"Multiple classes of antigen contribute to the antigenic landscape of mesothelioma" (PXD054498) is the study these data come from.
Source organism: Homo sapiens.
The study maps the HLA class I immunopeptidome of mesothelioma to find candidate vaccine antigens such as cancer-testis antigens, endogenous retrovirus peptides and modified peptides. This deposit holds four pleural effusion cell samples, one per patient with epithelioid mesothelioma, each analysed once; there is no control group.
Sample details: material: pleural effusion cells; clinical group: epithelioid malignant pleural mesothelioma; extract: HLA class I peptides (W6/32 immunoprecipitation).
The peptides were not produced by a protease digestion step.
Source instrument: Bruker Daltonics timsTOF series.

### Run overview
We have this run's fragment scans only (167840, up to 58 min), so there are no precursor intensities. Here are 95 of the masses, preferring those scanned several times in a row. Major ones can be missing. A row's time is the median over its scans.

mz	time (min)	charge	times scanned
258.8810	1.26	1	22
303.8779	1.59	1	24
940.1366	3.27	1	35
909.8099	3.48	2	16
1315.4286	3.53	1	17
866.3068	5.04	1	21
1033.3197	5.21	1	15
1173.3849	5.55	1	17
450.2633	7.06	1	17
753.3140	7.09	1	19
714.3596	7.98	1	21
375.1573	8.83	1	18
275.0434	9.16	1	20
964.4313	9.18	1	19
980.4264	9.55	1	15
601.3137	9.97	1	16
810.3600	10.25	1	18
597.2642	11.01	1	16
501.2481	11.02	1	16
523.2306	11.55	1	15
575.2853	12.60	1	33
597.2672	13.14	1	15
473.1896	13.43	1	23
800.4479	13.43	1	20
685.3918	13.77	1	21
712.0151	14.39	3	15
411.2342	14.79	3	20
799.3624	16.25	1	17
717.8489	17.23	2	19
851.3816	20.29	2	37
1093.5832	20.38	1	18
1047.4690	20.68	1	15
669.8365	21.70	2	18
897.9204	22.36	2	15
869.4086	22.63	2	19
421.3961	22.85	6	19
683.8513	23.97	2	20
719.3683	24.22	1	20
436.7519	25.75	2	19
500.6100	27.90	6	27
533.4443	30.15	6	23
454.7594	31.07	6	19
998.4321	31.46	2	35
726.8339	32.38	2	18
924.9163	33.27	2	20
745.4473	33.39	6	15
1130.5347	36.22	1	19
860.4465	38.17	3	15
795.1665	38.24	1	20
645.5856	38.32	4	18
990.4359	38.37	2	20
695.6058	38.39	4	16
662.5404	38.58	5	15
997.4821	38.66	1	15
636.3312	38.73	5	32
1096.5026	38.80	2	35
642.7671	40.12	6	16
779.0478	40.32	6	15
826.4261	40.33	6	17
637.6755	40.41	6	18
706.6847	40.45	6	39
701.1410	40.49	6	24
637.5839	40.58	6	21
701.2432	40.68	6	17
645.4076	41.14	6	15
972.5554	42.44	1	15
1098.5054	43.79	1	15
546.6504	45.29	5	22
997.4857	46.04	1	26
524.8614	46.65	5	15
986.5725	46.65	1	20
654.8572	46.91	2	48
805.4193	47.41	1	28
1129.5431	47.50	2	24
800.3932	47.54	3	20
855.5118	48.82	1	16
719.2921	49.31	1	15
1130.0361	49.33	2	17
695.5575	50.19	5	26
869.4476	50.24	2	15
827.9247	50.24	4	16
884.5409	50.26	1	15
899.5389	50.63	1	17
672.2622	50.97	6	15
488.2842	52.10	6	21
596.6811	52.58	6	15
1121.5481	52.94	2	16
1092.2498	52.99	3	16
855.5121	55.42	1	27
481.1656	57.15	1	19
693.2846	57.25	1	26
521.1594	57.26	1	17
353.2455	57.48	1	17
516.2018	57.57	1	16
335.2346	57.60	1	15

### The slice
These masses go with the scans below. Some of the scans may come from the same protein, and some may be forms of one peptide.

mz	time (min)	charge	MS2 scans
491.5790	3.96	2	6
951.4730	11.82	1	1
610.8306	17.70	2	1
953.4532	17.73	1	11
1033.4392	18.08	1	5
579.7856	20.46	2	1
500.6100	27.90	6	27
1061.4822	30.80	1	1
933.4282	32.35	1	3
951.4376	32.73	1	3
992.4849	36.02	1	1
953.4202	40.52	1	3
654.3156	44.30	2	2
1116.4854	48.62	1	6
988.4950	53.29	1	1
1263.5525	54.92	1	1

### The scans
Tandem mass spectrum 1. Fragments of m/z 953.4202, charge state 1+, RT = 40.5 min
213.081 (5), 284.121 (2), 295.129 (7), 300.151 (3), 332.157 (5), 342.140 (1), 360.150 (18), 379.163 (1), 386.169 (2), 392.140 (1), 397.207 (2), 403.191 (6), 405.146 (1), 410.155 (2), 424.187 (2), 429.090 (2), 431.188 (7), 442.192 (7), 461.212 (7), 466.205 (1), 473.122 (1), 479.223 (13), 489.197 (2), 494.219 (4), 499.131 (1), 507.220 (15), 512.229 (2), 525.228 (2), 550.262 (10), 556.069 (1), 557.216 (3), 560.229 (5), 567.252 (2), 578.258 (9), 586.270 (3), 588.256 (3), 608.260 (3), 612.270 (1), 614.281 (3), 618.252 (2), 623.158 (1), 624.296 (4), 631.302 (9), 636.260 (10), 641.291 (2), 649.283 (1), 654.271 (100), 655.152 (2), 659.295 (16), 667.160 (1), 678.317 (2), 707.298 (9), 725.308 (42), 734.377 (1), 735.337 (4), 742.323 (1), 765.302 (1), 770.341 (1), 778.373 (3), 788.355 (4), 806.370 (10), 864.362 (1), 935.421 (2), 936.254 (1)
Proposed sequence: EVAPDFFE - 0.99
From: Alpha-1,3-mannosyl-glycoprotein 2-beta-N-acetylglucosaminyltransferase (MGAT1, P26572)
Fragment assignments:
213.081 5 PD internal
284.121 2 APD internal
295.129 7 y2
300.151 3 b3
332.157 5 ?
342.140 1 ?
360.150 18 PDF internal
379.163 1 ?
386.169 2 ?
392.140 1 ?
397.207 2 b4
403.191 6 ?
405.146 1 ?
410.155 2 ?
424.187 2 y3-H2O
429.090 2 ?
431.188 7 APDF internal
442.192 7 y3
461.212 7 ?
466.205 1 ?
473.122 1 ?
479.223 13 ?
489.197 2 ?
494.219 4 b5-H2O
499.131 1 ?
507.220 15 PDFF internal
512.229 2 b5
525.228 2 ?
550.262 10 ?
556.069 1 ?
557.216 3 y4
560.229 5 ?
567.252 2 ?
578.258 9 ?
586.270 3 ?
588.256 3 ?
608.260 3 ?
612.270 1 ?
614.281 3 ?
618.252 2 ?
623.158 1 ?
624.296 4 ?
631.302 9 a6
636.260 10 y5-H2O
641.291 2 b6-H2O
649.283 1 ?
654.271 100 y5
655.152 2 ?
659.295 16 b6
667.160 1 ?
678.317 2 ?
707.298 9 y6-H2O
725.308 42 y6
734.377 1 ?
735.337 4 ?
742.323 1 ?
765.302 1 ?
770.341 1 ?
778.373 3 a7
788.355 4 b7-H2O
806.370 10 b7
864.362 1 ?
935.421 2 prec-H2O
936.254 1 ?

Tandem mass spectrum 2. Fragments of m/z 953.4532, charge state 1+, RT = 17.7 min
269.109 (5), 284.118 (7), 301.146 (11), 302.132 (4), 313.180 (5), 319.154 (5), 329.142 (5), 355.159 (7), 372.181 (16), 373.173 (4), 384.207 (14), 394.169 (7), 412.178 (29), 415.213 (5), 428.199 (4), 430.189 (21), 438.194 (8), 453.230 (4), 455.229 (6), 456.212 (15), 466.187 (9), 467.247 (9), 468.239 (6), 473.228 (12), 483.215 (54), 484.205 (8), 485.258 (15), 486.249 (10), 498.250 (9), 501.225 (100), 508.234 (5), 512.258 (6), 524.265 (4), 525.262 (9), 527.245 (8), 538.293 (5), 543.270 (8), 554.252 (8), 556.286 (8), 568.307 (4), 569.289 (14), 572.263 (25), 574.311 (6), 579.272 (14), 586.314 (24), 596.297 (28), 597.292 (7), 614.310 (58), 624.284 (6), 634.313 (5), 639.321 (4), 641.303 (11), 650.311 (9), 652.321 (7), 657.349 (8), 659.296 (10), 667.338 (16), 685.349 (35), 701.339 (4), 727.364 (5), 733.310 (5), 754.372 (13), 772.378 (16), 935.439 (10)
Proposed sequence: ETAQAIASY - 0.99
From: Alpha-1,3-mannosyl-glycoprotein 2-beta-N-acetylglucosaminyltransferase (MGAT1, P26572)
Fragment assignments:
269.109 5 y2
284.118 7 ?
301.146 11 TAQ internal
302.132 4 b3
313.180 5 QAI internal
319.154 5 ?
329.142 5 ?
355.159 7 ?
372.181 16 TAQA internal
373.173 4 ?
384.207 14 ?
394.169 7 ?
412.178 29 b4-H2O
415.213 5 ?
428.199 4 ?
430.189 21 b4
438.194 8 ?
453.230 4 y4
455.229 6 ?
456.212 15 ?
466.187 9 ?
467.247 9 ?
468.239 6 ?
473.228 12 a5
483.215 54 b5-H2O
484.205 8 b5-NH3
485.258 15 ?
486.249 10 ?
498.250 9 ?
501.225 100 b5
508.234 5 ?
512.258 6 ?
524.265 4 y5
525.262 9 ?
527.245 8 ?
538.293 5 ?
543.270 8 ?
554.252 8 ?
556.286 8 ?
568.307 4 ?
569.289 14 ?
572.263 25 ?
574.311 6 ?
579.272 14 ?
586.314 24 a6
596.297 28 b6-H2O
597.292 7 b6-NH3
614.310 58 b6
624.284 6 ?
634.313 5 y6-H2O
639.321 4 ?
641.303 11 ?
650.311 9 ?
652.321 7 y6
657.349 8 a7
659.296 10 ?
667.338 16 b7-H2O
685.349 35 b7
701.339 4 ?
727.364 5 ?
733.310 5 ?
754.372 13 b8-H2O
772.378 16 b8
935.439 10 prec-H2O

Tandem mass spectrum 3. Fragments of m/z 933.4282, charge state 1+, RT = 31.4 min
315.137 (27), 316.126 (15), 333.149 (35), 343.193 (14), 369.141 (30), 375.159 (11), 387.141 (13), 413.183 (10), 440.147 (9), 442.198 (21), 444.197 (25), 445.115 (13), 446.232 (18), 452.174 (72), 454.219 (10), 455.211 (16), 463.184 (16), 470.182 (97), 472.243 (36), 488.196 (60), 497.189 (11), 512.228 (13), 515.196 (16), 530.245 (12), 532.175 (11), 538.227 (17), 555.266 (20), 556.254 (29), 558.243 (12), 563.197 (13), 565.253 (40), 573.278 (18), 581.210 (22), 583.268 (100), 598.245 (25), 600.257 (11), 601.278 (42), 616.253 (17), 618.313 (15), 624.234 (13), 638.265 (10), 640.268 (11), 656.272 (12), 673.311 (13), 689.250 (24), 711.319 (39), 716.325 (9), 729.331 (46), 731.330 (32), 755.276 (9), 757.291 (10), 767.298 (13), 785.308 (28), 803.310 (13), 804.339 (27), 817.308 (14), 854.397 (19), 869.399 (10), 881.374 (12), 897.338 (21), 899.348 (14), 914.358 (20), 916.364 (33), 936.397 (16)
Proposed sequence: EEGATIQW - 0.99
From: Probable ATP-dependent RNA helicase DDX52 (DDX52, Q9Y2R4)
Fragment assignments:
315.137 27 y2-H2O
316.126 15 ?
333.149 35 y2
343.193 14 TIQ internal
369.141 30 b4-H2O
375.159 11 ?
387.141 13 b4
413.183 10 ?
440.147 9 ?
442.198 21 ?
444.197 25 ?
445.115 13 ?
446.232 18 y3
452.174 72 ?
454.219 10 ?
455.211 16 ?
463.184 16 ?
470.182 97 b5-H2O
472.243 36 ?
488.196 60 b5
497.189 11 ?
512.228 13 ?
515.196 16 ?
530.245 12 y4-NH3
532.175 11 ?
538.227 17 ?
555.266 20 ?
556.254 29 ?
558.243 12 ?
563.197 13 ?
565.253 40 ?
573.278 18 a6
581.210 22 ?
583.268 100 b6-H2O
598.245 25 ?
600.257 11 ?
601.278 42 b6
616.253 17 ?
618.313 15 y5
624.234 13 ?
638.265 10 ?
640.268 11 ?
656.272 12 ?
673.311 13 ?
689.250 24 ?
711.319 39 b7-H2O
716.325 9 ?
729.331 46 b7
731.330 32 ?
755.276 9 ?
757.291 10 ?
767.298 13 ?
785.308 28 ?
803.310 13 ?
804.339 27 ?
817.308 14 ?
854.397 19 ?
869.399 10 ?
881.374 12 ?
897.338 21 ?
899.348 14 ?
914.358 20 ?
916.364 33 prec-NH3
936.397 16 ?

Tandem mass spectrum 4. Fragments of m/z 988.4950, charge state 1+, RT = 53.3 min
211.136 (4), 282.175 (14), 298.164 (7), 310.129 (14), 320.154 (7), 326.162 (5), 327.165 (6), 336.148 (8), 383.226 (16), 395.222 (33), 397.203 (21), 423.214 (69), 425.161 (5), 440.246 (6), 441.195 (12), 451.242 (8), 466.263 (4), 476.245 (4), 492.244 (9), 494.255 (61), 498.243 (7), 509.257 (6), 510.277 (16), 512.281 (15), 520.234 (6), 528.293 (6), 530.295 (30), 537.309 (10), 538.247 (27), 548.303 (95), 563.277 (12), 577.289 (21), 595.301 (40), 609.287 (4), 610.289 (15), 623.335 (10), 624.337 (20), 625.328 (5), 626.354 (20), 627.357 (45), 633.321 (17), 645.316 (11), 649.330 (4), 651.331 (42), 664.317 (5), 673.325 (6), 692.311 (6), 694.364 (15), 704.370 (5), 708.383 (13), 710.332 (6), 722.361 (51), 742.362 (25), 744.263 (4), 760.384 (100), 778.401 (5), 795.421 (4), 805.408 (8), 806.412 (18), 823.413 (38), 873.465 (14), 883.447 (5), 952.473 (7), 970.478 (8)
Proposed sequence: DLPDPIATF - 0.99
From: Probable ATP-dependent RNA helicase DDX52 (DDX52, Q9Y2R4)
Fragment assignments:
211.136 4 ?
282.175 14 PIA internal
298.164 7 ?
310.129 14 ?
320.154 7 y3-H2O
326.162 5 ?
327.165 6 ?
336.148 8 ?
383.226 16 PIAT internal
395.222 33 ?
397.203 21 DPIA internal
423.214 69 LPDP internal
425.161 5 ?
440.246 6 ?
441.195 12 b4
451.242 8 ?
466.263 4 ?
476.245 4 ?
492.244 9 ?
494.255 61 PDPIA internal
498.243 7 ?
509.257 6 ?
510.277 16 ?
512.281 15 ?
520.234 6 b5-H2O
528.293 6 ?
530.295 30 y5-H2O
537.309 10 ?
538.247 27 b5
548.303 95 y5
563.277 12 ?
577.289 21 ?
595.301 40 PDPIAT internal
609.287 4 ?
610.289 15 ?
623.335 10 a6
624.337 20 ?
625.328 5 ?
626.354 20 ?
627.357 45 ?
633.321 17 b6-H2O
645.316 11 y6-H2O
649.330 4 ?
651.331 42 b6
664.317 5 ?
673.325 6 ?
692.311 6 ?
694.364 15 a7
704.370 5 ?
708.383 13 ?
710.332 6 ?
722.361 51 b7
742.362 25 ?
744.263 4 ?
760.384 100 y7
778.401 5 ?
795.421 4 a8
805.408 8 b8-H2O
806.412 18 ?
823.413 38 b8
873.465 14 y8
883.447 5 ?
952.473 7 ?
970.478 8 prec-H2O

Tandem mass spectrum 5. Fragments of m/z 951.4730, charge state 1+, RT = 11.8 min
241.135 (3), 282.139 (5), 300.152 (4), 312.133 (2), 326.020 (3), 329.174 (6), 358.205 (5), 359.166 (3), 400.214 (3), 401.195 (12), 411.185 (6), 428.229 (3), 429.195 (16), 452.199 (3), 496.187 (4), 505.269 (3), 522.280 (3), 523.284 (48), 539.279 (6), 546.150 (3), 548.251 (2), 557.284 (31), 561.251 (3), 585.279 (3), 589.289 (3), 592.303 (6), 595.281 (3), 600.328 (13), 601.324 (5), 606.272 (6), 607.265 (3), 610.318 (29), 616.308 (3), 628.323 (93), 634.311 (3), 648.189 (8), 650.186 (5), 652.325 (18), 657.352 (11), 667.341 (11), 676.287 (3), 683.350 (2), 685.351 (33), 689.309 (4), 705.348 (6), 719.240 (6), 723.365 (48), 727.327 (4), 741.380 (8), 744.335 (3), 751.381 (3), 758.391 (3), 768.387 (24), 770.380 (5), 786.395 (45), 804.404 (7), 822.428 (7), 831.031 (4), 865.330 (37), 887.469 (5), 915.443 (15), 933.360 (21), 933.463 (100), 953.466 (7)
Proposed sequence: EVAEKAGTF - 0.99
From: Trafficking protein particle complex subunit 4 (TRAPPC4, Q9Y296)
Fragment assignments:
241.135 3 ?
282.139 5 ?
300.152 4 b3
312.133 2 ?
326.020 3 ?
329.174 6 AEK internal
358.205 5 KAGT internal
359.166 3 ?
400.214 3 AEKA internal
401.195 12 a4
411.185 6 b4-H2O
428.229 3 ?
429.195 16 b4
452.199 3 ?
496.187 4 ?
505.269 3 y5-H2O
522.280 3 ?
523.284 48 y5
539.279 6 b5-H2O
546.150 3 ?
548.251 2 ?
557.284 31 b5
561.251 3 ?
585.279 3 ?
589.289 3 ?
592.303 6 ?
595.281 3 ?
600.328 13 a6
601.324 5 a6 isotope
606.272 6 ?
607.265 3 ?
610.318 29 b6-H2O
616.308 3 ?
628.323 93 b6
634.311 3 y6-H2O
648.189 8 ?
650.186 5 ?
652.325 18 y6
657.352 11 a7
667.341 11 b7-H2O
676.287 3 ?
683.350 2 ?
685.351 33 b7
689.309 4 ?
705.348 6 y7-H2O
719.240 6 ?
723.365 48 y7
727.327 4 ?
741.380 8 ?
744.335 3 ?
751.381 3 ?
758.391 3 a8
768.387 24 b8-H2O
770.380 5 ?
786.395 45 b8
804.404 7 y8-H2O
822.428 7 y8
831.031 4 ?
865.330 37 ?
887.469 5 ?
915.443 15 ?
933.360 21 ?
933.463 100 prec-H2O
953.466 7 ?

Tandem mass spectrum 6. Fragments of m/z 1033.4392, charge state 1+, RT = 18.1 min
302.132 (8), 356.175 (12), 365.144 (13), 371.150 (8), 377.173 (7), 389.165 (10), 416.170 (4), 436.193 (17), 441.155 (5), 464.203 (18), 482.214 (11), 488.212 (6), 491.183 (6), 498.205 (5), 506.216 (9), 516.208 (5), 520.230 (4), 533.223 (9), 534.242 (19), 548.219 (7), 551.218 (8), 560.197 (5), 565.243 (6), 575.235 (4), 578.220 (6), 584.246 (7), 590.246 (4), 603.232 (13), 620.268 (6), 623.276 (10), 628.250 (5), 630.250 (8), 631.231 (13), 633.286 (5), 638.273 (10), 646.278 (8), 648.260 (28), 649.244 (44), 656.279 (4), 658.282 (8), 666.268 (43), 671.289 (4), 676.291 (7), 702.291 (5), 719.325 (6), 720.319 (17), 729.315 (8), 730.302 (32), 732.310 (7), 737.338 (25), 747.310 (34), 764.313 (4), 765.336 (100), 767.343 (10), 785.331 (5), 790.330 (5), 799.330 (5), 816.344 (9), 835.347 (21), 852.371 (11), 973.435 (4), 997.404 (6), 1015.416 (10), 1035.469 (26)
Proposed sequence: TEASYNVSY - 0.99
From: Zinc finger BED domain-containing protein 5 (ZBED5, Q49AG3)
Fragment assignments:
302.132 8 b3
356.175 12 ?
365.144 13 SYN internal
371.150 8 b4-H2O
377.173 7 YNV internal
389.165 10 b4
416.170 4 ?
436.193 17 ?
441.155 5 ?
464.203 18 y4-H2O
482.214 11 y4
488.212 6 ?
491.183 6 ?
498.205 5 ?
506.216 9 ?
516.208 5 ?
520.230 4 ?
533.223 9 ?
534.242 19 ?
548.219 7 ?
551.218 8 ?
560.197 5 ?
565.243 6 ?
575.235 4 ?
578.220 6 ?
584.246 7 ?
590.246 4 ?
603.232 13 ?
620.268 6 ?
623.276 10 ?
628.250 5 y5-NH3
630.250 8 ?
631.231 13 ?
633.286 5 ?
638.273 10 a6
646.278 8 ?
648.260 28 b6-H2O
649.244 44 b6-NH3
656.279 4 ?
658.282 8 ?
666.268 43 b6
671.289 4 ?
676.291 7 ?
702.291 5 ?
719.325 6 ?
720.319 17 ?
729.315 8 ?
730.302 32 ?
732.310 7 y6
737.338 25 a7
747.310 34 b7-H2O
764.313 4 ?
765.336 100 b7
767.343 10 ?
785.331 5 y7-H2O
790.330 5 ?
799.330 5 ?
816.344 9 ?
835.347 21 b8-NH3
852.371 11 b8
973.435 4 ?
997.404 6 ?
1015.416 10 prec-H2O
1035.469 26 ?

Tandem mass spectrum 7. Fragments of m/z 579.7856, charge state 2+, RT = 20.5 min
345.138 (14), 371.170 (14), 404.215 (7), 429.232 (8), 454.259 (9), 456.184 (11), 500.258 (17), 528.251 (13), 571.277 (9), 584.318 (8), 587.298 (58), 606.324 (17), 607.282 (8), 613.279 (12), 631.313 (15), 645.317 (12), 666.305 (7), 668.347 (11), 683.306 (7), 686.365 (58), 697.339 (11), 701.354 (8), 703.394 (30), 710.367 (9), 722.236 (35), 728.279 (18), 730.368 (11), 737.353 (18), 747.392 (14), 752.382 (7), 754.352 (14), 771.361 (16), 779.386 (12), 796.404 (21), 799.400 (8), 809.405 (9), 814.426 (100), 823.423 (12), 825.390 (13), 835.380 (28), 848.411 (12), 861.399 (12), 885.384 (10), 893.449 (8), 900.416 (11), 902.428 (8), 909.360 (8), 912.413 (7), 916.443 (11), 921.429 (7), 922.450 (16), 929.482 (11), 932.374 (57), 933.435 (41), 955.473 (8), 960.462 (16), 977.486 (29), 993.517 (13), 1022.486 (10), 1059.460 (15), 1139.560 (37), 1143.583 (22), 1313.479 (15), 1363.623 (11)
Proposed sequence: IIPDFDIYY - 0.99
From: Plexin-A4 (PLXNA4, Q9HCM2)
Fragment assignments:
345.138 14 y2
371.170 14 ?
404.215 7 ?
429.232 8 ?
454.259 9 ?
456.184 11 ?
500.258 17 ?
528.251 13 ?
571.277 9 prec-NH3^2+
584.318 8 ?
587.298 58 ?
606.324 17 ?
607.282 8 ?
613.279 12 ?
631.313 15 ?
645.317 12 ?
666.305 7 ?
668.347 11 ?
683.306 7 b6-H2O
686.365 58 ?
697.339 11 ?
701.354 8 b6
703.394 30 ?
710.367 9 ?
722.236 35 ?
728.279 18 ?
730.368 11 ?
737.353 18 ?
747.392 14 ?
752.382 7 ?
754.352 14 ?
771.361 16 ?
779.386 12 ?
796.404 21 b7-H2O
799.400 8 ?
809.405 9 ?
814.426 100 b7
823.423 12 ?
825.390 13 ?
835.380 28 y6
848.411 12 ?
861.399 12 ?
885.384 10 ?
893.449 8 ?
900.416 11 ?
902.428 8 ?
909.360 8 ?
912.413 7 ?
916.443 11 ?
921.429 7 ?
922.450 16 ?
929.482 11 ?
932.374 57 y7
933.435 41 ?
955.473 8 ?
960.462 16 ?
977.486 29 b8
993.517 13 ?
1022.486 10 ?
1059.460 15 ?
1139.560 37 ?
1143.583 22 ?
1313.479 15 ?
1363.623 11 ?

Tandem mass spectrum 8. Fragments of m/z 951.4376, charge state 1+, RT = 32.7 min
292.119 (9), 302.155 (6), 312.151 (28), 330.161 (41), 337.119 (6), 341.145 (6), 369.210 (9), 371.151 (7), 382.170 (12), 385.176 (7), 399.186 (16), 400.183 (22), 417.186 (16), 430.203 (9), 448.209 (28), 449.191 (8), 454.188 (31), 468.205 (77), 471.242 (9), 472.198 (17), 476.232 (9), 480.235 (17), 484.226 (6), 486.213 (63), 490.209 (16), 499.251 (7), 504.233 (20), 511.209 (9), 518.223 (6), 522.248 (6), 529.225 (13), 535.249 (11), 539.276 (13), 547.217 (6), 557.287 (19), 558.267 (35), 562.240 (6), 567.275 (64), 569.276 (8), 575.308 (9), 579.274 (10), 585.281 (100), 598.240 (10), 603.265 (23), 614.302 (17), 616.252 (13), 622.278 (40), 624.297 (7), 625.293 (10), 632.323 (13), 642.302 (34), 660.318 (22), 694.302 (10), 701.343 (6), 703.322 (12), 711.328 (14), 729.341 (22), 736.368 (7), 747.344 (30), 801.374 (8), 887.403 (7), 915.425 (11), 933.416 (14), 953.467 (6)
Proposed sequence: DTISSVGSW - 0.99
From: All trans-polyprenyl-diphosphate synthase PDSS2 (PDSS2, Q86YH6)
Fragment assignments:
292.119 9 y2
302.155 6 ?
312.151 28 ?
330.161 41 b3
337.119 6 ?
341.145 6 ?
369.210 9 ?
371.151 7 ?
382.170 12 ?
385.176 7 ?
399.186 16 b4-H2O
400.183 22 ?
417.186 16 b4
430.203 9 y4-H2O
448.209 28 y4
449.191 8 ?
454.188 31 ?
468.205 77 ?
471.242 9 ?
472.198 17 ?
476.232 9 a5
480.235 17 ?
484.226 6 ?
486.213 63 b5-H2O
490.209 16 ?
499.251 7 ?
504.233 20 b5
511.209 9 ?
518.223 6 ?
522.248 6 ?
529.225 13 ?
535.249 11 y5
539.276 13 ?
547.217 6 ?
557.287 19 ?
558.267 35 ?
562.240 6 ?
567.275 64 ?
569.276 8 ?
575.308 9 ?
579.274 10 ?
585.281 100 b6-H2O
598.240 10 ?
603.265 23 ?
614.302 17 ?
616.252 13 ?
622.278 40 y6
624.297 7 ?
625.293 10 ?
632.323 13 a7
642.302 34 b7-H2O
660.318 22 b7
694.302 10 ?
701.343 6 ?
703.322 12 ?
711.328 14 ?
729.341 22 b8-H2O
736.368 7 ?
747.344 30 b8
801.374 8 ?
887.403 7 ?
915.425 11 ?
933.416 14 prec-H2O
953.467 6 ?

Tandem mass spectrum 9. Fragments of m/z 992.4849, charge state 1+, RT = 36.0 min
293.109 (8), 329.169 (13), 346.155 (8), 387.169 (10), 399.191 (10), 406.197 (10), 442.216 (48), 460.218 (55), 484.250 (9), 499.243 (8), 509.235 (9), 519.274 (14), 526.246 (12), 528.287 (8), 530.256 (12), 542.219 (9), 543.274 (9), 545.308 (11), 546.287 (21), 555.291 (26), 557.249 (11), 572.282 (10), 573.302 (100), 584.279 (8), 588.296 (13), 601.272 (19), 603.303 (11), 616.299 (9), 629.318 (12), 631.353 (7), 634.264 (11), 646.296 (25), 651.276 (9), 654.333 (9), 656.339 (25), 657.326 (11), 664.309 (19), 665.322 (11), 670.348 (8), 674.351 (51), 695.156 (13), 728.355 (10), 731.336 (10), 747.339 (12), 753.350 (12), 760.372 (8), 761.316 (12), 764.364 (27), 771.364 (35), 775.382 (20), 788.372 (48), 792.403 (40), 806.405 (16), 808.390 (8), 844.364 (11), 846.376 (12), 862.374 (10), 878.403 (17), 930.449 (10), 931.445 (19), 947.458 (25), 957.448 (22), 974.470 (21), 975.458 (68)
Proposed sequence: AEKMLTNW - 0.99
From: Plexin-A4 (PLXNA4, Q9HCM2) (or a close relative)
Fragment assignments:
293.109 8 ?
329.169 13 ?
346.155 8 ?
387.169 10 ?
399.191 10 ?
406.197 10 ?
442.216 48 b4-H2O
460.218 55 b4
484.250 9 ?
499.243 8 ?
509.235 9 ?
519.274 14 ?
526.246 12 ?
528.287 8 ?
530.256 12 ?
542.219 9 ?
543.274 9 ?
545.308 11 a5
546.287 21 ?
555.291 26 b5-H2O
557.249 11 ?
572.282 10 ?
573.302 100 b5
584.279 8 ?
588.296 13 ?
601.272 19 ?
603.303 11 ?
616.299 9 ?
629.318 12 ?
631.353 7 ?
634.264 11 ?
646.296 25 y5-H2O
651.276 9 ?
654.333 9 ?
656.339 25 b6-H2O
657.326 11 b6-NH3
664.309 19 y5
665.322 11 y5 isotope
670.348 8 ?
674.351 51 b6
695.156 13 ?
728.355 10 ?
731.336 10 ?
747.339 12 ?
753.350 12 ?
760.372 8 ?
761.316 12 ?
764.364 27 ?
771.364 35 b7-NH3
775.382 20 y6-NH3
788.372 48 ?
792.403 40 y6
806.405 16 ?
808.390 8 ?
844.364 11 ?
846.376 12 ?
862.374 10 ?
878.403 17 ?
930.449 10 ?
931.445 19 ?
947.458 25 ?
957.448 22 ?
974.470 21 prec-H2O
975.458 68 prec-NH3

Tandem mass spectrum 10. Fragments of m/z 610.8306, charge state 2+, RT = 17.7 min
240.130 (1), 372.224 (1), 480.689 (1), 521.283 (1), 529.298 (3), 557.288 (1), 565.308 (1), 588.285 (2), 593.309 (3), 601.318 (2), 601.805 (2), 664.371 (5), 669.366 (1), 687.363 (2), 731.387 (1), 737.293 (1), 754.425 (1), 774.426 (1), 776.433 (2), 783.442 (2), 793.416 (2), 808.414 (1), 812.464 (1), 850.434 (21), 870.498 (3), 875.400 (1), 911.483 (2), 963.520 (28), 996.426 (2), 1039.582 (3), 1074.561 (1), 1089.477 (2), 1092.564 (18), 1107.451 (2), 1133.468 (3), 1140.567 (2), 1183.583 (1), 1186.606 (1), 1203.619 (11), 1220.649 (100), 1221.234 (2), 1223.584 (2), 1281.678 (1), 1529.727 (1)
Proposed sequence: KELGEVRVQY - 0.99
From: Alpha-1,3-mannosyl-glycoprotein 2-beta-N-acetylglucosaminyltransferase (MGAT1, P26572)
Fragment assignments:
240.130 1 b2-H2O
372.224 1 ?
480.689 1 ?
521.283 1 ?
529.298 3 a5
557.288 1 b5
565.308 1 y4
588.285 2 ?
593.309 3 ?
601.318 2 ?
601.805 2 ?
664.371 5 y5
669.366 1 ?
687.363 2 ?
731.387 1 ?
737.293 1 ?
754.425 1 ?
774.426 1 ?
776.433 2 ?
783.442 2 ?
793.416 2 y6
808.414 1 ?
812.464 1 b7
850.434 21 y7
870.498 3 ?
875.400 1 ?
911.483 2 ?
963.520 28 y8
996.426 2 ?
1039.582 3 b9
1074.561 1 y9-H2O
1089.477 2 ?
1092.564 18 y9
1107.451 2 ?
1133.468 3 ?
1140.567 2 ?
1183.583 1 ?
1186.606 1 ?
1203.619 11 ?
1220.649 100 prec
1221.234 2 ?
1223.584 2 ?
1281.678 1 ?
1529.727 1 ?

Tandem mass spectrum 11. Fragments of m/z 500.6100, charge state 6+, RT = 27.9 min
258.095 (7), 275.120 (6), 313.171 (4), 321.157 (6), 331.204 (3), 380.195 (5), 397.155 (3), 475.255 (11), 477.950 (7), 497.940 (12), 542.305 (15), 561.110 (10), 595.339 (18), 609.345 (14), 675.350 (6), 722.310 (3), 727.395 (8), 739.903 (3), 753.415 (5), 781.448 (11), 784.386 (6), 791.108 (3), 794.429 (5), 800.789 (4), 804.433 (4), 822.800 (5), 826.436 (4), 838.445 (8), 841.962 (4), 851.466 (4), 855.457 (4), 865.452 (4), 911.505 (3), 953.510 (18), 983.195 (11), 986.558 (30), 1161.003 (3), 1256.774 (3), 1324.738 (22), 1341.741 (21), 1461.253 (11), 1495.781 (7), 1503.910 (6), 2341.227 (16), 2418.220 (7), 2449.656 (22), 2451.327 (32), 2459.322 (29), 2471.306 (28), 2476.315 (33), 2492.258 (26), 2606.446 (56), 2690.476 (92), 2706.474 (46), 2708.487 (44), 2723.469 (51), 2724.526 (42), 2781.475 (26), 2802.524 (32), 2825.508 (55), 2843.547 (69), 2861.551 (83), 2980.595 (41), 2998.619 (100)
Proposed sequence: no peptide assigned

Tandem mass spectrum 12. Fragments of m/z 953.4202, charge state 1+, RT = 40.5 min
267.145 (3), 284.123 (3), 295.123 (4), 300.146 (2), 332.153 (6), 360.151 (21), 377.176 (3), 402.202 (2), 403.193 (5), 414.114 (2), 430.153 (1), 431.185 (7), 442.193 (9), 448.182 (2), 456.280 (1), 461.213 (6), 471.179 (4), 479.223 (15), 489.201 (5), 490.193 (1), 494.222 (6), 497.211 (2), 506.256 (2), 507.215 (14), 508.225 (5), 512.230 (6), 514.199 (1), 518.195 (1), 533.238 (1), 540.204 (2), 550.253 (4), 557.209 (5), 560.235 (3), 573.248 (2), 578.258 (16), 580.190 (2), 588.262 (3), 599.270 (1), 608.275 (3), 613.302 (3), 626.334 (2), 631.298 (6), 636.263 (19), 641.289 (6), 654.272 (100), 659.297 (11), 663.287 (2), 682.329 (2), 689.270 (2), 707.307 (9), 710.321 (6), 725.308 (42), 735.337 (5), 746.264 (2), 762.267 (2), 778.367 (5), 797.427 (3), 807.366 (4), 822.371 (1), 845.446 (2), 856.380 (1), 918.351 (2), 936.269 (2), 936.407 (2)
The same precursor as scan 1 and at about the same time. The peaks in common include that scan's b5, b6, y2, y3, y5 and y6.
Proposed sequence: EVAPDFFE - 0.99
From: Alpha-1,3-mannosyl-glycoprotein 2-beta-N-acetylglucosaminyltransferase (MGAT1, P26572)
Fragment assignments:
267.145 3 ?
284.123 3 APD internal
295.123 4 y2
300.146 2 ?
332.153 6 ?
360.151 21 PDF internal
377.176 3 ?
402.202 2 ?
403.193 5 ?
414.114 2 ?
430.153 1 ?
431.185 7 APDF internal
442.193 9 y3
448.182 2 ?
456.280 1 ?
461.213 6 ?
471.179 4 ?
479.223 15 ?
489.201 5 ?
490.193 1 ?
494.222 6 b5-H2O
497.211 2 ?
506.256 2 ?
507.215 14 PDFF internal
508.225 5 PDFF internal isotope
512.230 6 b5
514.199 1 ?
518.195 1 ?
533.238 1 ?
540.204 2 ?
550.253 4 ?
557.209 5 ?
560.235 3 ?
573.248 2 ?
578.258 16 ?
580.190 2 ?
588.262 3 ?
599.270 1 ?
608.275 3 ?
613.302 3 ?
626.334 2 ?
631.298 6 a6
636.263 19 y5-H2O
641.289 6 b6-H2O
654.272 100 y5
659.297 11 b6
663.287 2 ?
682.329 2 ?
689.270 2 ?
707.307 9 ?
710.321 6 ?
725.308 42 y6
735.337 5 ?
746.264 2 ?
762.267 2 ?
778.367 5 ?
797.427 3 ?
807.366 4 ?
822.371 1 ?
845.446 2 ?
856.380 1 ?
918.351 2 ?
936.269 2 ?
936.407 2 ?

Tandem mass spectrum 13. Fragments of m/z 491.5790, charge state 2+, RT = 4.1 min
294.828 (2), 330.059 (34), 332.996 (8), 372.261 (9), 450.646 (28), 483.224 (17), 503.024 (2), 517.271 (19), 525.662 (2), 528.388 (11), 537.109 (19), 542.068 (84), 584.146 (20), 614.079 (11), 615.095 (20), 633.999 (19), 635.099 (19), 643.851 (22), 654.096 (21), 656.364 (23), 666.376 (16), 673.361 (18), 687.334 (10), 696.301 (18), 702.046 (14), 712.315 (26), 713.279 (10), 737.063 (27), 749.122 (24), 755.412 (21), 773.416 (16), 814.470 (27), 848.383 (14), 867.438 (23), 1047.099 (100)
Proposed sequence: unassigned

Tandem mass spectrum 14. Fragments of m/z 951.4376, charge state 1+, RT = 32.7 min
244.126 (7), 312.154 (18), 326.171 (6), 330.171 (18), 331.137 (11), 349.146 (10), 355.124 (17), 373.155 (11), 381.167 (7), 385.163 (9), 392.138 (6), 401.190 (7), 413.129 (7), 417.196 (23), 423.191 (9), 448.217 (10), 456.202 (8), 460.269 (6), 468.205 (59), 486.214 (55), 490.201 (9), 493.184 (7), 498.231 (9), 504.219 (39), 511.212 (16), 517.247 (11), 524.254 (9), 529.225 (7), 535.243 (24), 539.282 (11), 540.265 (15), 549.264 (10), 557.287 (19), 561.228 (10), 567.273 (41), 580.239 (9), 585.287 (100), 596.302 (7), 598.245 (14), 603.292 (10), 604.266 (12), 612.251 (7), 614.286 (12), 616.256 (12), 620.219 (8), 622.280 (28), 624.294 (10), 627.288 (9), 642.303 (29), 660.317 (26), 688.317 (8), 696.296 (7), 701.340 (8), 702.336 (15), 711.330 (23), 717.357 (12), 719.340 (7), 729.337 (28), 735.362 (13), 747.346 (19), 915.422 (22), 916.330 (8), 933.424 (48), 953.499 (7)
The same precursor as scan 8 and at about the same time. The peaks in common include scan 8's b4, b7, b8, y4, y5 and y6.
Proposed sequence: DTISSVGSW - 0.99
From: All trans-polyprenyl-diphosphate synthase PDSS2 (PDSS2, Q86YH6)
Fragment assignments:
244.126 7 SVG internal
312.154 18 ?
326.171 6 ?
330.171 18 ?
331.137 11 y3-H2O
349.146 10 y3
355.124 17 ?
373.155 11 ?
381.167 7 ?
385.163 9 ?
392.138 6 ?
401.190 7 ?
413.129 7 ?
417.196 23 b4
423.191 9 ?
448.217 10 y4
456.202 8 ?
460.269 6 ?
468.205 59 ?
486.214 55 b5-H2O
490.201 9 ?
493.184 7 ?
498.231 9 ?
504.219 39 b5
511.212 16 ?
517.247 11 ?
524.254 9 ?
529.225 7 ?
535.243 24 y5
539.282 11 ?
540.265 15 ?
549.264 10 ?
557.287 19 ?
561.228 10 ?
567.273 41 ?
580.239 9 ?
585.287 100 b6-H2O
596.302 7 ?
598.245 14 ?
603.292 10 b6
604.266 12 y6-H2O
612.251 7 ?
614.286 12 ?
616.256 12 ?
620.219 8 ?
622.280 28 y6
624.294 10 ?
627.288 9 ?
642.303 29 b7-H2O
660.317 26 b7
688.317 8 ?
696.296 7 ?
701.340 8 ?
702.336 15 ?
711.330 23 ?
717.357 12 y7-H2O
719.340 7 ?
729.337 28 b8-H2O
735.362 13 y7
747.346 19 b8
915.422 22 ?
916.330 8 ?
933.424 48 prec-H2O
953.499 7 ?

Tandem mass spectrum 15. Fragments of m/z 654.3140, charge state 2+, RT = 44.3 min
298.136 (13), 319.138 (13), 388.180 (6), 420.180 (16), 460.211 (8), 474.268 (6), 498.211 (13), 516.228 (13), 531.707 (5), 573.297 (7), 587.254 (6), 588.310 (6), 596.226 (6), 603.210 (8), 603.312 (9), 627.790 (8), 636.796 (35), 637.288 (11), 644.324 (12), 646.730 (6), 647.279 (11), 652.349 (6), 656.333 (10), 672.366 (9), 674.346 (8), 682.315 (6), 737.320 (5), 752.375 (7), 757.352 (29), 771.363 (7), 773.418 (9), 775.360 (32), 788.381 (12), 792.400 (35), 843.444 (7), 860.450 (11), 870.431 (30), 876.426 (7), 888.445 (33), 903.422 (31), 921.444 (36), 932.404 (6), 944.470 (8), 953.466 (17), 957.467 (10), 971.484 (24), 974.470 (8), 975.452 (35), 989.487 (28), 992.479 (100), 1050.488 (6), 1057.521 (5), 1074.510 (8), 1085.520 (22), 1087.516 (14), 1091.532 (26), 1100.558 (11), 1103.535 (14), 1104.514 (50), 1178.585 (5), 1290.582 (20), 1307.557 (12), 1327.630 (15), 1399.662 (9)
Relative to scan 9, the neutral mass is about 315.14 Da heavier. The peaks in common include scan 9's y6. Moved by the same mass: scan 9's b4 to 775.360 (b7 here), b5 to 888.445 (b8 here), b6 to 989.487 (b9 here).
Proposed sequence: ESVAEKMLTNW - 0.99
From: Plexin-A4 (PLXNA4, Q9HCM2) (or a close relative)
Fragment assignments:
298.136 13 b3-H2O
319.138 13 y2
388.180 6 b7^2+
420.180 16 y3
460.211 8 ?
474.268 6 KMLT internal
498.211 13 b5-H2O
516.228 13 b5
531.707 5 ?
573.297 7 ?
587.254 6 ?
588.310 6 ?
596.226 6 ?
603.210 8 ?
603.312 9 ?
627.790 8 ?
636.796 35 ?
637.288 11 ?
644.324 12 b6
646.730 6 ?
647.279 11 y5-NH3
652.349 6 ?
656.333 10 ?
672.366 9 ?
674.346 8 ?
682.315 6 ?
737.320 5 ?
752.375 7 ?
757.352 29 b7-H2O
771.363 7 ?
773.418 9 ?
775.360 32 b7
788.381 12 ?
792.400 35 y6
843.444 7 ?
860.450 11 a8
870.431 30 b8-H2O
876.426 7 ?
888.445 33 b8
903.422 31 y7-H2O
921.444 36 y7
932.404 6 ?
944.470 8 ?
953.466 17 ?
957.467 10 ?
971.484 24 b9-H2O
974.470 8 y8-H2O
975.452 35 y8-NH3
989.487 28 b9
992.479 100 y8
1050.488 6 ?
1057.521 5 ?
1074.510 8 y9-NH3
1085.520 22 b10-H2O
1087.516 14 ?
1091.532 26 y9
1100.558 11 ?
1103.535 14 b10
1104.514 50 ?
1178.585 5 y10
1290.582 20 ?
1307.557 12 ?
1327.630 15 ?
1399.662 9 ?

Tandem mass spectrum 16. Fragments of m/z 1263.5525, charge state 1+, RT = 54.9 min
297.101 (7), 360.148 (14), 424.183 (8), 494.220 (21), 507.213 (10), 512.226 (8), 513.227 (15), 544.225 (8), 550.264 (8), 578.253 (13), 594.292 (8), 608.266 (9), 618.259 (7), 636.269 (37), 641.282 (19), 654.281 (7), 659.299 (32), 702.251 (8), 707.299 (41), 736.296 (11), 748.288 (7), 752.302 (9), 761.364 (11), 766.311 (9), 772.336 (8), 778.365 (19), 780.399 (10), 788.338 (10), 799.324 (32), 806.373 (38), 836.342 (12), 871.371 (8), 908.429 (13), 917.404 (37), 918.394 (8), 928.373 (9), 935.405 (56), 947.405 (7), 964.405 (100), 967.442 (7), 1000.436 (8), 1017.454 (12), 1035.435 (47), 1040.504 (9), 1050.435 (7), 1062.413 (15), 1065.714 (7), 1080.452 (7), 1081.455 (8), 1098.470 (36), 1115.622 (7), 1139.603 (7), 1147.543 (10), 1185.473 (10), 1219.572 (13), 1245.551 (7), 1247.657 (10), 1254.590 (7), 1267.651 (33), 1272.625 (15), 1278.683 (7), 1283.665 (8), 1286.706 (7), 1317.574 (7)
Compared with scan 1, this peptide measures about 310.13 Da heavier. Recurring here: that scan's b5, b6 and b7. Shifted by that mass: that scan's y5 to 964.405 (y7 here), y6 to 1035.435 (y8 here).
Proposed sequence: EVAPDFFEYF - 0.99
From: Alpha-1,3-mannosyl-glycoprotein 2-beta-N-acetylglucosaminyltransferase (MGAT1, P26572)
Fragment assignments:
297.101 7 ?
360.148 14 PDF internal
424.183 8 FFE internal
494.220 21 b5-H2O
507.213 10 PDFF internal
512.226 8 b5
513.227 15 ?
544.225 8 ?
550.264 8 ?
578.253 13 ?
594.292 8 ?
608.266 9 ?
618.259 7 ?
636.269 37 PDFFE internal
641.282 19 b6-H2O
654.281 7 ?
659.299 32 b6
702.251 8 ?
707.299 41 ?
736.296 11 ?
748.288 7 ?
752.302 9 ?
761.364 11 ?
766.311 9 ?
772.336 8 ?
778.365 19 a7
780.399 10 ?
788.338 10 b7-H2O
799.324 32 PDFFEY internal
806.373 38 b7
836.342 12 ?
871.371 8 ?
908.429 13 ?
917.404 37 b8-H2O
918.394 8 b8-H2O isotope
928.373 9 ?
935.405 56 b8
947.405 7 ?
964.405 100 y7
967.442 7 ?
1000.436 8 ?
1017.454 12 ?
1035.435 47 y8
1040.504 9 ?
1050.435 7 ?
1062.413 15 ?
1065.714 7 ?
1080.452 7 b9-H2O
1081.455 8 b9-H2O isotope
1098.470 36 b9
1115.622 7 ?
1139.603 7 ?
1147.543 10 ?
1185.473 10 ?
1219.572 13 ?
1245.551 7 prec-H2O
1247.657 10 ?
1254.590 7 ?
1267.651 33 ?
1272.625 15 ?
1278.683 7 ?
1283.665 8 ?
1286.706 7 ?
1317.574 7 ?

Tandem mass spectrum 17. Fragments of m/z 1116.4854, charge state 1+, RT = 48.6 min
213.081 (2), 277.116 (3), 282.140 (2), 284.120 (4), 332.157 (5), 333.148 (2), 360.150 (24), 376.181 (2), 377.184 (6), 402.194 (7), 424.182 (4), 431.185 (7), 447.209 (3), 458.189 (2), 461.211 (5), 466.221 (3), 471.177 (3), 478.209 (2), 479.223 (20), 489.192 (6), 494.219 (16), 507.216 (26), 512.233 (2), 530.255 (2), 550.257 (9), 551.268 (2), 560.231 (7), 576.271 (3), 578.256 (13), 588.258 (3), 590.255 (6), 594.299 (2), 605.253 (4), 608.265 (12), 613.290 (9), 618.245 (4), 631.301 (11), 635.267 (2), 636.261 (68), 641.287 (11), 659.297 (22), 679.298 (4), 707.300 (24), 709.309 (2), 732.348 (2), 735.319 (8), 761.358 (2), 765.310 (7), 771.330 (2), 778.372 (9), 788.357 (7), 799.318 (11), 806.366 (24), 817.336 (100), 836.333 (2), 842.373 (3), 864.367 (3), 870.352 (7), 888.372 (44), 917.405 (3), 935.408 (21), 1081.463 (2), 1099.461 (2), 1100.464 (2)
Relative to scan 16, the neutral mass is about 147.07 Da lighter. The peaks in common include that scan's b5, b6, b7 and b8. Moved by the same mass: scan 16's y7 to 817.336 (y6 here), y8 to 888.372 (y7 here).
Proposed sequence: EVAPDFFEY - 0.99
From: Alpha-1,3-mannosyl-glycoprotein 2-beta-N-acetylglucosaminyltransferase (MGAT1, P26572)
Fragment assignments:
213.081 2 PD internal
277.116 3 FE internal
282.140 2 ?
284.120 4 APD internal
332.157 5 ?
333.148 2 ?
360.150 24 PDF internal
376.181 2 ?
377.184 6 ?
402.194 7 ?
424.182 4 FFE internal
431.185 7 APDF internal
447.209 3 ?
458.189 2 y3
461.211 5 ?
466.221 3 ?
471.177 3 ?
478.209 2 ?
479.223 20 ?
489.192 6 ?
494.219 16 b5-H2O
507.216 26 PDFF internal
512.233 2 b5
530.255 2 ?
550.257 9 ?
551.268 2 ?
560.231 7 ?
576.271 3 ?
578.256 13 ?
588.258 3 ?
590.255 6 ?
594.299 2 ?
605.253 4 y4
608.265 12 ?
613.290 9 ?
618.245 4 ?
631.301 11 a6
635.267 2 ?
636.261 68 PDFFE internal
641.287 11 b6-H2O
659.297 22 b6
679.298 4 ?
707.300 24 ?
709.309 2 ?
732.348 2 ?
735.319 8 ?
761.358 2 ?
765.310 7 ?
771.330 2 ?
778.372 9 a7
788.357 7 b7-H2O
799.318 11 y6-H2O
806.366 24 b7
817.336 100 y6
836.333 2 ?
842.373 3 ?
864.367 3 ?
870.352 7 ?
888.372 44 y7
917.405 3 b8-H2O
935.408 21 b8
1081.463 2 ?
1099.461 2 prec-NH3
1100.464 2 prec-NH3 isotope

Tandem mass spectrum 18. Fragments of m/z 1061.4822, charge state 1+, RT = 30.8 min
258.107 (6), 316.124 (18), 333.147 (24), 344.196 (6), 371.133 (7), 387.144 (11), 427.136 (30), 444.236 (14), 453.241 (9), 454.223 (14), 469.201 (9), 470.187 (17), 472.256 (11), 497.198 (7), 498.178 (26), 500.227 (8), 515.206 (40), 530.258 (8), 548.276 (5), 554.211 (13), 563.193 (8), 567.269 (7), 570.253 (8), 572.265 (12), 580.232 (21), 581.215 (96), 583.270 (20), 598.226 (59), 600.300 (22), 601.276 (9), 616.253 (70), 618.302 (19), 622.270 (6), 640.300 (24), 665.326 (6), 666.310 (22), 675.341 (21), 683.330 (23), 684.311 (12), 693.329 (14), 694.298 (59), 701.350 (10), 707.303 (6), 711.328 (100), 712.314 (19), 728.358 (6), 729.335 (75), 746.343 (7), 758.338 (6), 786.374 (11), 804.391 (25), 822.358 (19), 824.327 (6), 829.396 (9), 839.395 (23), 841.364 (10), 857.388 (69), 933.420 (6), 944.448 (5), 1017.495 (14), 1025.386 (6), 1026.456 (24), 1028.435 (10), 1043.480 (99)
Compared with scan 3, the neutral mass is about 128.05 Da heavier. Recurring here: that scan's y2. Moved by the same mass: that scan's b4 to 515.206 (b5 here), b5 to 616.253 (b6 here), b6 to 729.335 (b7 here), b7 to 857.388 (b8 here).
Proposed sequence: QEEGATIQW - 0.99
From: Probable ATP-dependent RNA helicase DDX52 (DDX52, Q9Y2R4)
Fragment assignments:
258.107 6 b2
316.124 18 ?
333.147 24 y2
344.196 6 ?
371.133 7 ?
387.144 11 b3
427.136 30 b4-NH3
444.236 14 ?
453.241 9 ?
454.223 14 ?
469.201 9 ?
470.187 17 ?
472.256 11 ?
497.198 7 b5-H2O
498.178 26 b5-NH3
500.227 8 ?
515.206 40 b5
530.258 8 y4-NH3
548.276 5 ?
554.211 13 ?
563.193 8 ?
567.269 7 ?
570.253 8 ?
572.265 12 ?
580.232 21 ?
581.215 96 ?
583.270 20 ?
598.226 59 ?
600.300 22 y5-H2O
601.276 9 ?
616.253 70 b6
618.302 19 ?
622.270 6 ?
640.300 24 ?
665.326 6 ?
666.310 22 ?
675.341 21 y6
683.330 23 ?
684.311 12 ?
693.329 14 ?
694.298 59 ?
701.350 10 a7
707.303 6 ?
711.328 100 b7-H2O
712.314 19 b7-NH3
728.358 6 ?
729.335 75 b7
746.343 7 ?
758.338 6 ?
786.374 11 y7-H2O
804.391 25 y7
822.358 19 ?
824.327 6 ?
829.396 9 a8
839.395 23 b8-H2O
841.364 10 ?
857.388 69 b8
933.420 6 y8
944.448 5 ?
1017.495 14 ?
1025.386 6 ?
1026.456 24 ?
1028.435 10 ?
1043.480 99 prec-H2O

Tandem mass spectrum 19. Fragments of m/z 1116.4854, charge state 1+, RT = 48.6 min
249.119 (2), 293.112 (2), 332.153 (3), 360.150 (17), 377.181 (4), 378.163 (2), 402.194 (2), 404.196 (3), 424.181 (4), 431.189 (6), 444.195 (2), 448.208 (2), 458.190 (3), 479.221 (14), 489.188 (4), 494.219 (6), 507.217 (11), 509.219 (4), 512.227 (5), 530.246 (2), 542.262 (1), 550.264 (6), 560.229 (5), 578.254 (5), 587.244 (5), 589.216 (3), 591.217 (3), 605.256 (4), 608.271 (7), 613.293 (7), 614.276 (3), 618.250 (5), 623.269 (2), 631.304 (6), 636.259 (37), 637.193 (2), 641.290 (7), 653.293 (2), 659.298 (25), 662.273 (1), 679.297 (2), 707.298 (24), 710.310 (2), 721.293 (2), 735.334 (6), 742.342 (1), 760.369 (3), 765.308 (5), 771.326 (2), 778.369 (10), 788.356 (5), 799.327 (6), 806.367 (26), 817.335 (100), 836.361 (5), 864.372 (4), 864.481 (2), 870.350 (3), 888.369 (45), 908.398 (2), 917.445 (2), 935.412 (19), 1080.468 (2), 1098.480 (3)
The same precursor as scan 17 and at about the same time. Shared peaks include scan 17's b5, b6, b7, b8, y3, y4, y6 and y7.
Proposed sequence: EVAPDFFEY - 0.99
From: Alpha-1,3-mannosyl-glycoprotein 2-beta-N-acetylglucosaminyltransferase (MGAT1, P26572)
Fragment assignments:
249.119 2 ?
293.112 2 y2-H2O
332.153 3 ?
360.150 17 PDF internal
377.181 4 ?
378.163 2 ?
402.194 2 ?
404.196 3 ?
424.181 4 FFE internal
431.189 6 APDF internal
444.195 2 ?
448.208 2 ?
458.190 3 y3
479.221 14 ?
489.188 4 ?
494.219 6 b5-H2O
507.217 11 PDFF internal
509.219 4 ?
512.227 5 b5
530.246 2 ?
542.262 1 ?
550.264 6 ?
560.229 5 ?
578.254 5 ?
587.244 5 y4-H2O
589.216 3 ?
591.217 3 ?
605.256 4 y4
608.271 7 ?
613.293 7 ?
614.276 3 ?
618.250 5 ?
623.269 2 ?
631.304 6 a6
636.259 37 PDFFE internal
637.193 2 ?
641.290 7 b6-H2O
653.293 2 ?
659.298 25 b6
662.273 1 ?
679.297 2 ?
707.298 24 ?
710.310 2 ?
721.293 2 ?
735.334 6 ?
742.342 1 ?
760.369 3 ?
765.308 5 ?
771.326 2 ?
778.369 10 a7
788.356 5 b7-H2O
799.327 6 y6-H2O
806.367 26 b7
817.335 100 y6
836.361 5 ?
864.372 4 ?
864.481 2 ?
870.350 3 y7-H2O
888.369 45 y7
908.398 2 ?
917.445 2 ?
935.412 19 b8
1080.468 2 ?
1098.480 3 prec-H2O

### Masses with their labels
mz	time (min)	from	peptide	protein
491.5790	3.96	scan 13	unknown	-
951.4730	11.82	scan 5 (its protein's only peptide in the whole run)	EVAEKAGTF	TRAPPC4 (rests on one peptide)
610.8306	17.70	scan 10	KELGEVRVQY	MGAT1
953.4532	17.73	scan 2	ETAQAIASY	MGAT1
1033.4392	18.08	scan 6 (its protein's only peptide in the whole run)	TEASYNVSY	ZBED5 (rests on one peptide)
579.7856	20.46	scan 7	IIPDFDIYY	PLXNA4
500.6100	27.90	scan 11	unknown	-
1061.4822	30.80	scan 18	QEEGATIQW	DDX52
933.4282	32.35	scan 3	EEGATIQW	DDX52
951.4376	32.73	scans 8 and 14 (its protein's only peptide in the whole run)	DTISSVGSW	PDSS2 (rests on one peptide)
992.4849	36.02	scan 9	AEKMLTNW	PLXNA4 (or a close relative)
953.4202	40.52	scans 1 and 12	EVAPDFFE	MGAT1
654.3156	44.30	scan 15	ESVAEKMLTNW	PLXNA4 (or a close relative)
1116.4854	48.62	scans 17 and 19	EVAPDFFEY	MGAT1
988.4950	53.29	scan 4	DLPDPIATF	DDX52
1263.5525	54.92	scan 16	EVAPDFFEYF	MGAT1

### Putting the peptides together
- Scans 1, 2, 10, 12, 16, 17 and 19: 5 peptides of Alpha-1,3-mannosyl-glycoprotein 2-beta-N-acetylglucosaminyltransferase (MGAT1, P26572). These scans cover residues 147-155, 213-222 and 379-388 of its 445 residues.
- Scans 3, 4 and 18: 3 peptides of Probable ATP-dependent RNA helicase DDX52 (DDX52, Q9Y2R4). These scans cover residues 100-108 and 155-163 of its 599 residues.
- Scans 7, 9 and 15: 3 peptides of Plexin-A4 (PLXNA4, Q9HCM2). These scans cover residues 236-244 and 1431-1441 of its 1894 residues. 2 of the peptides could also come from a close relative.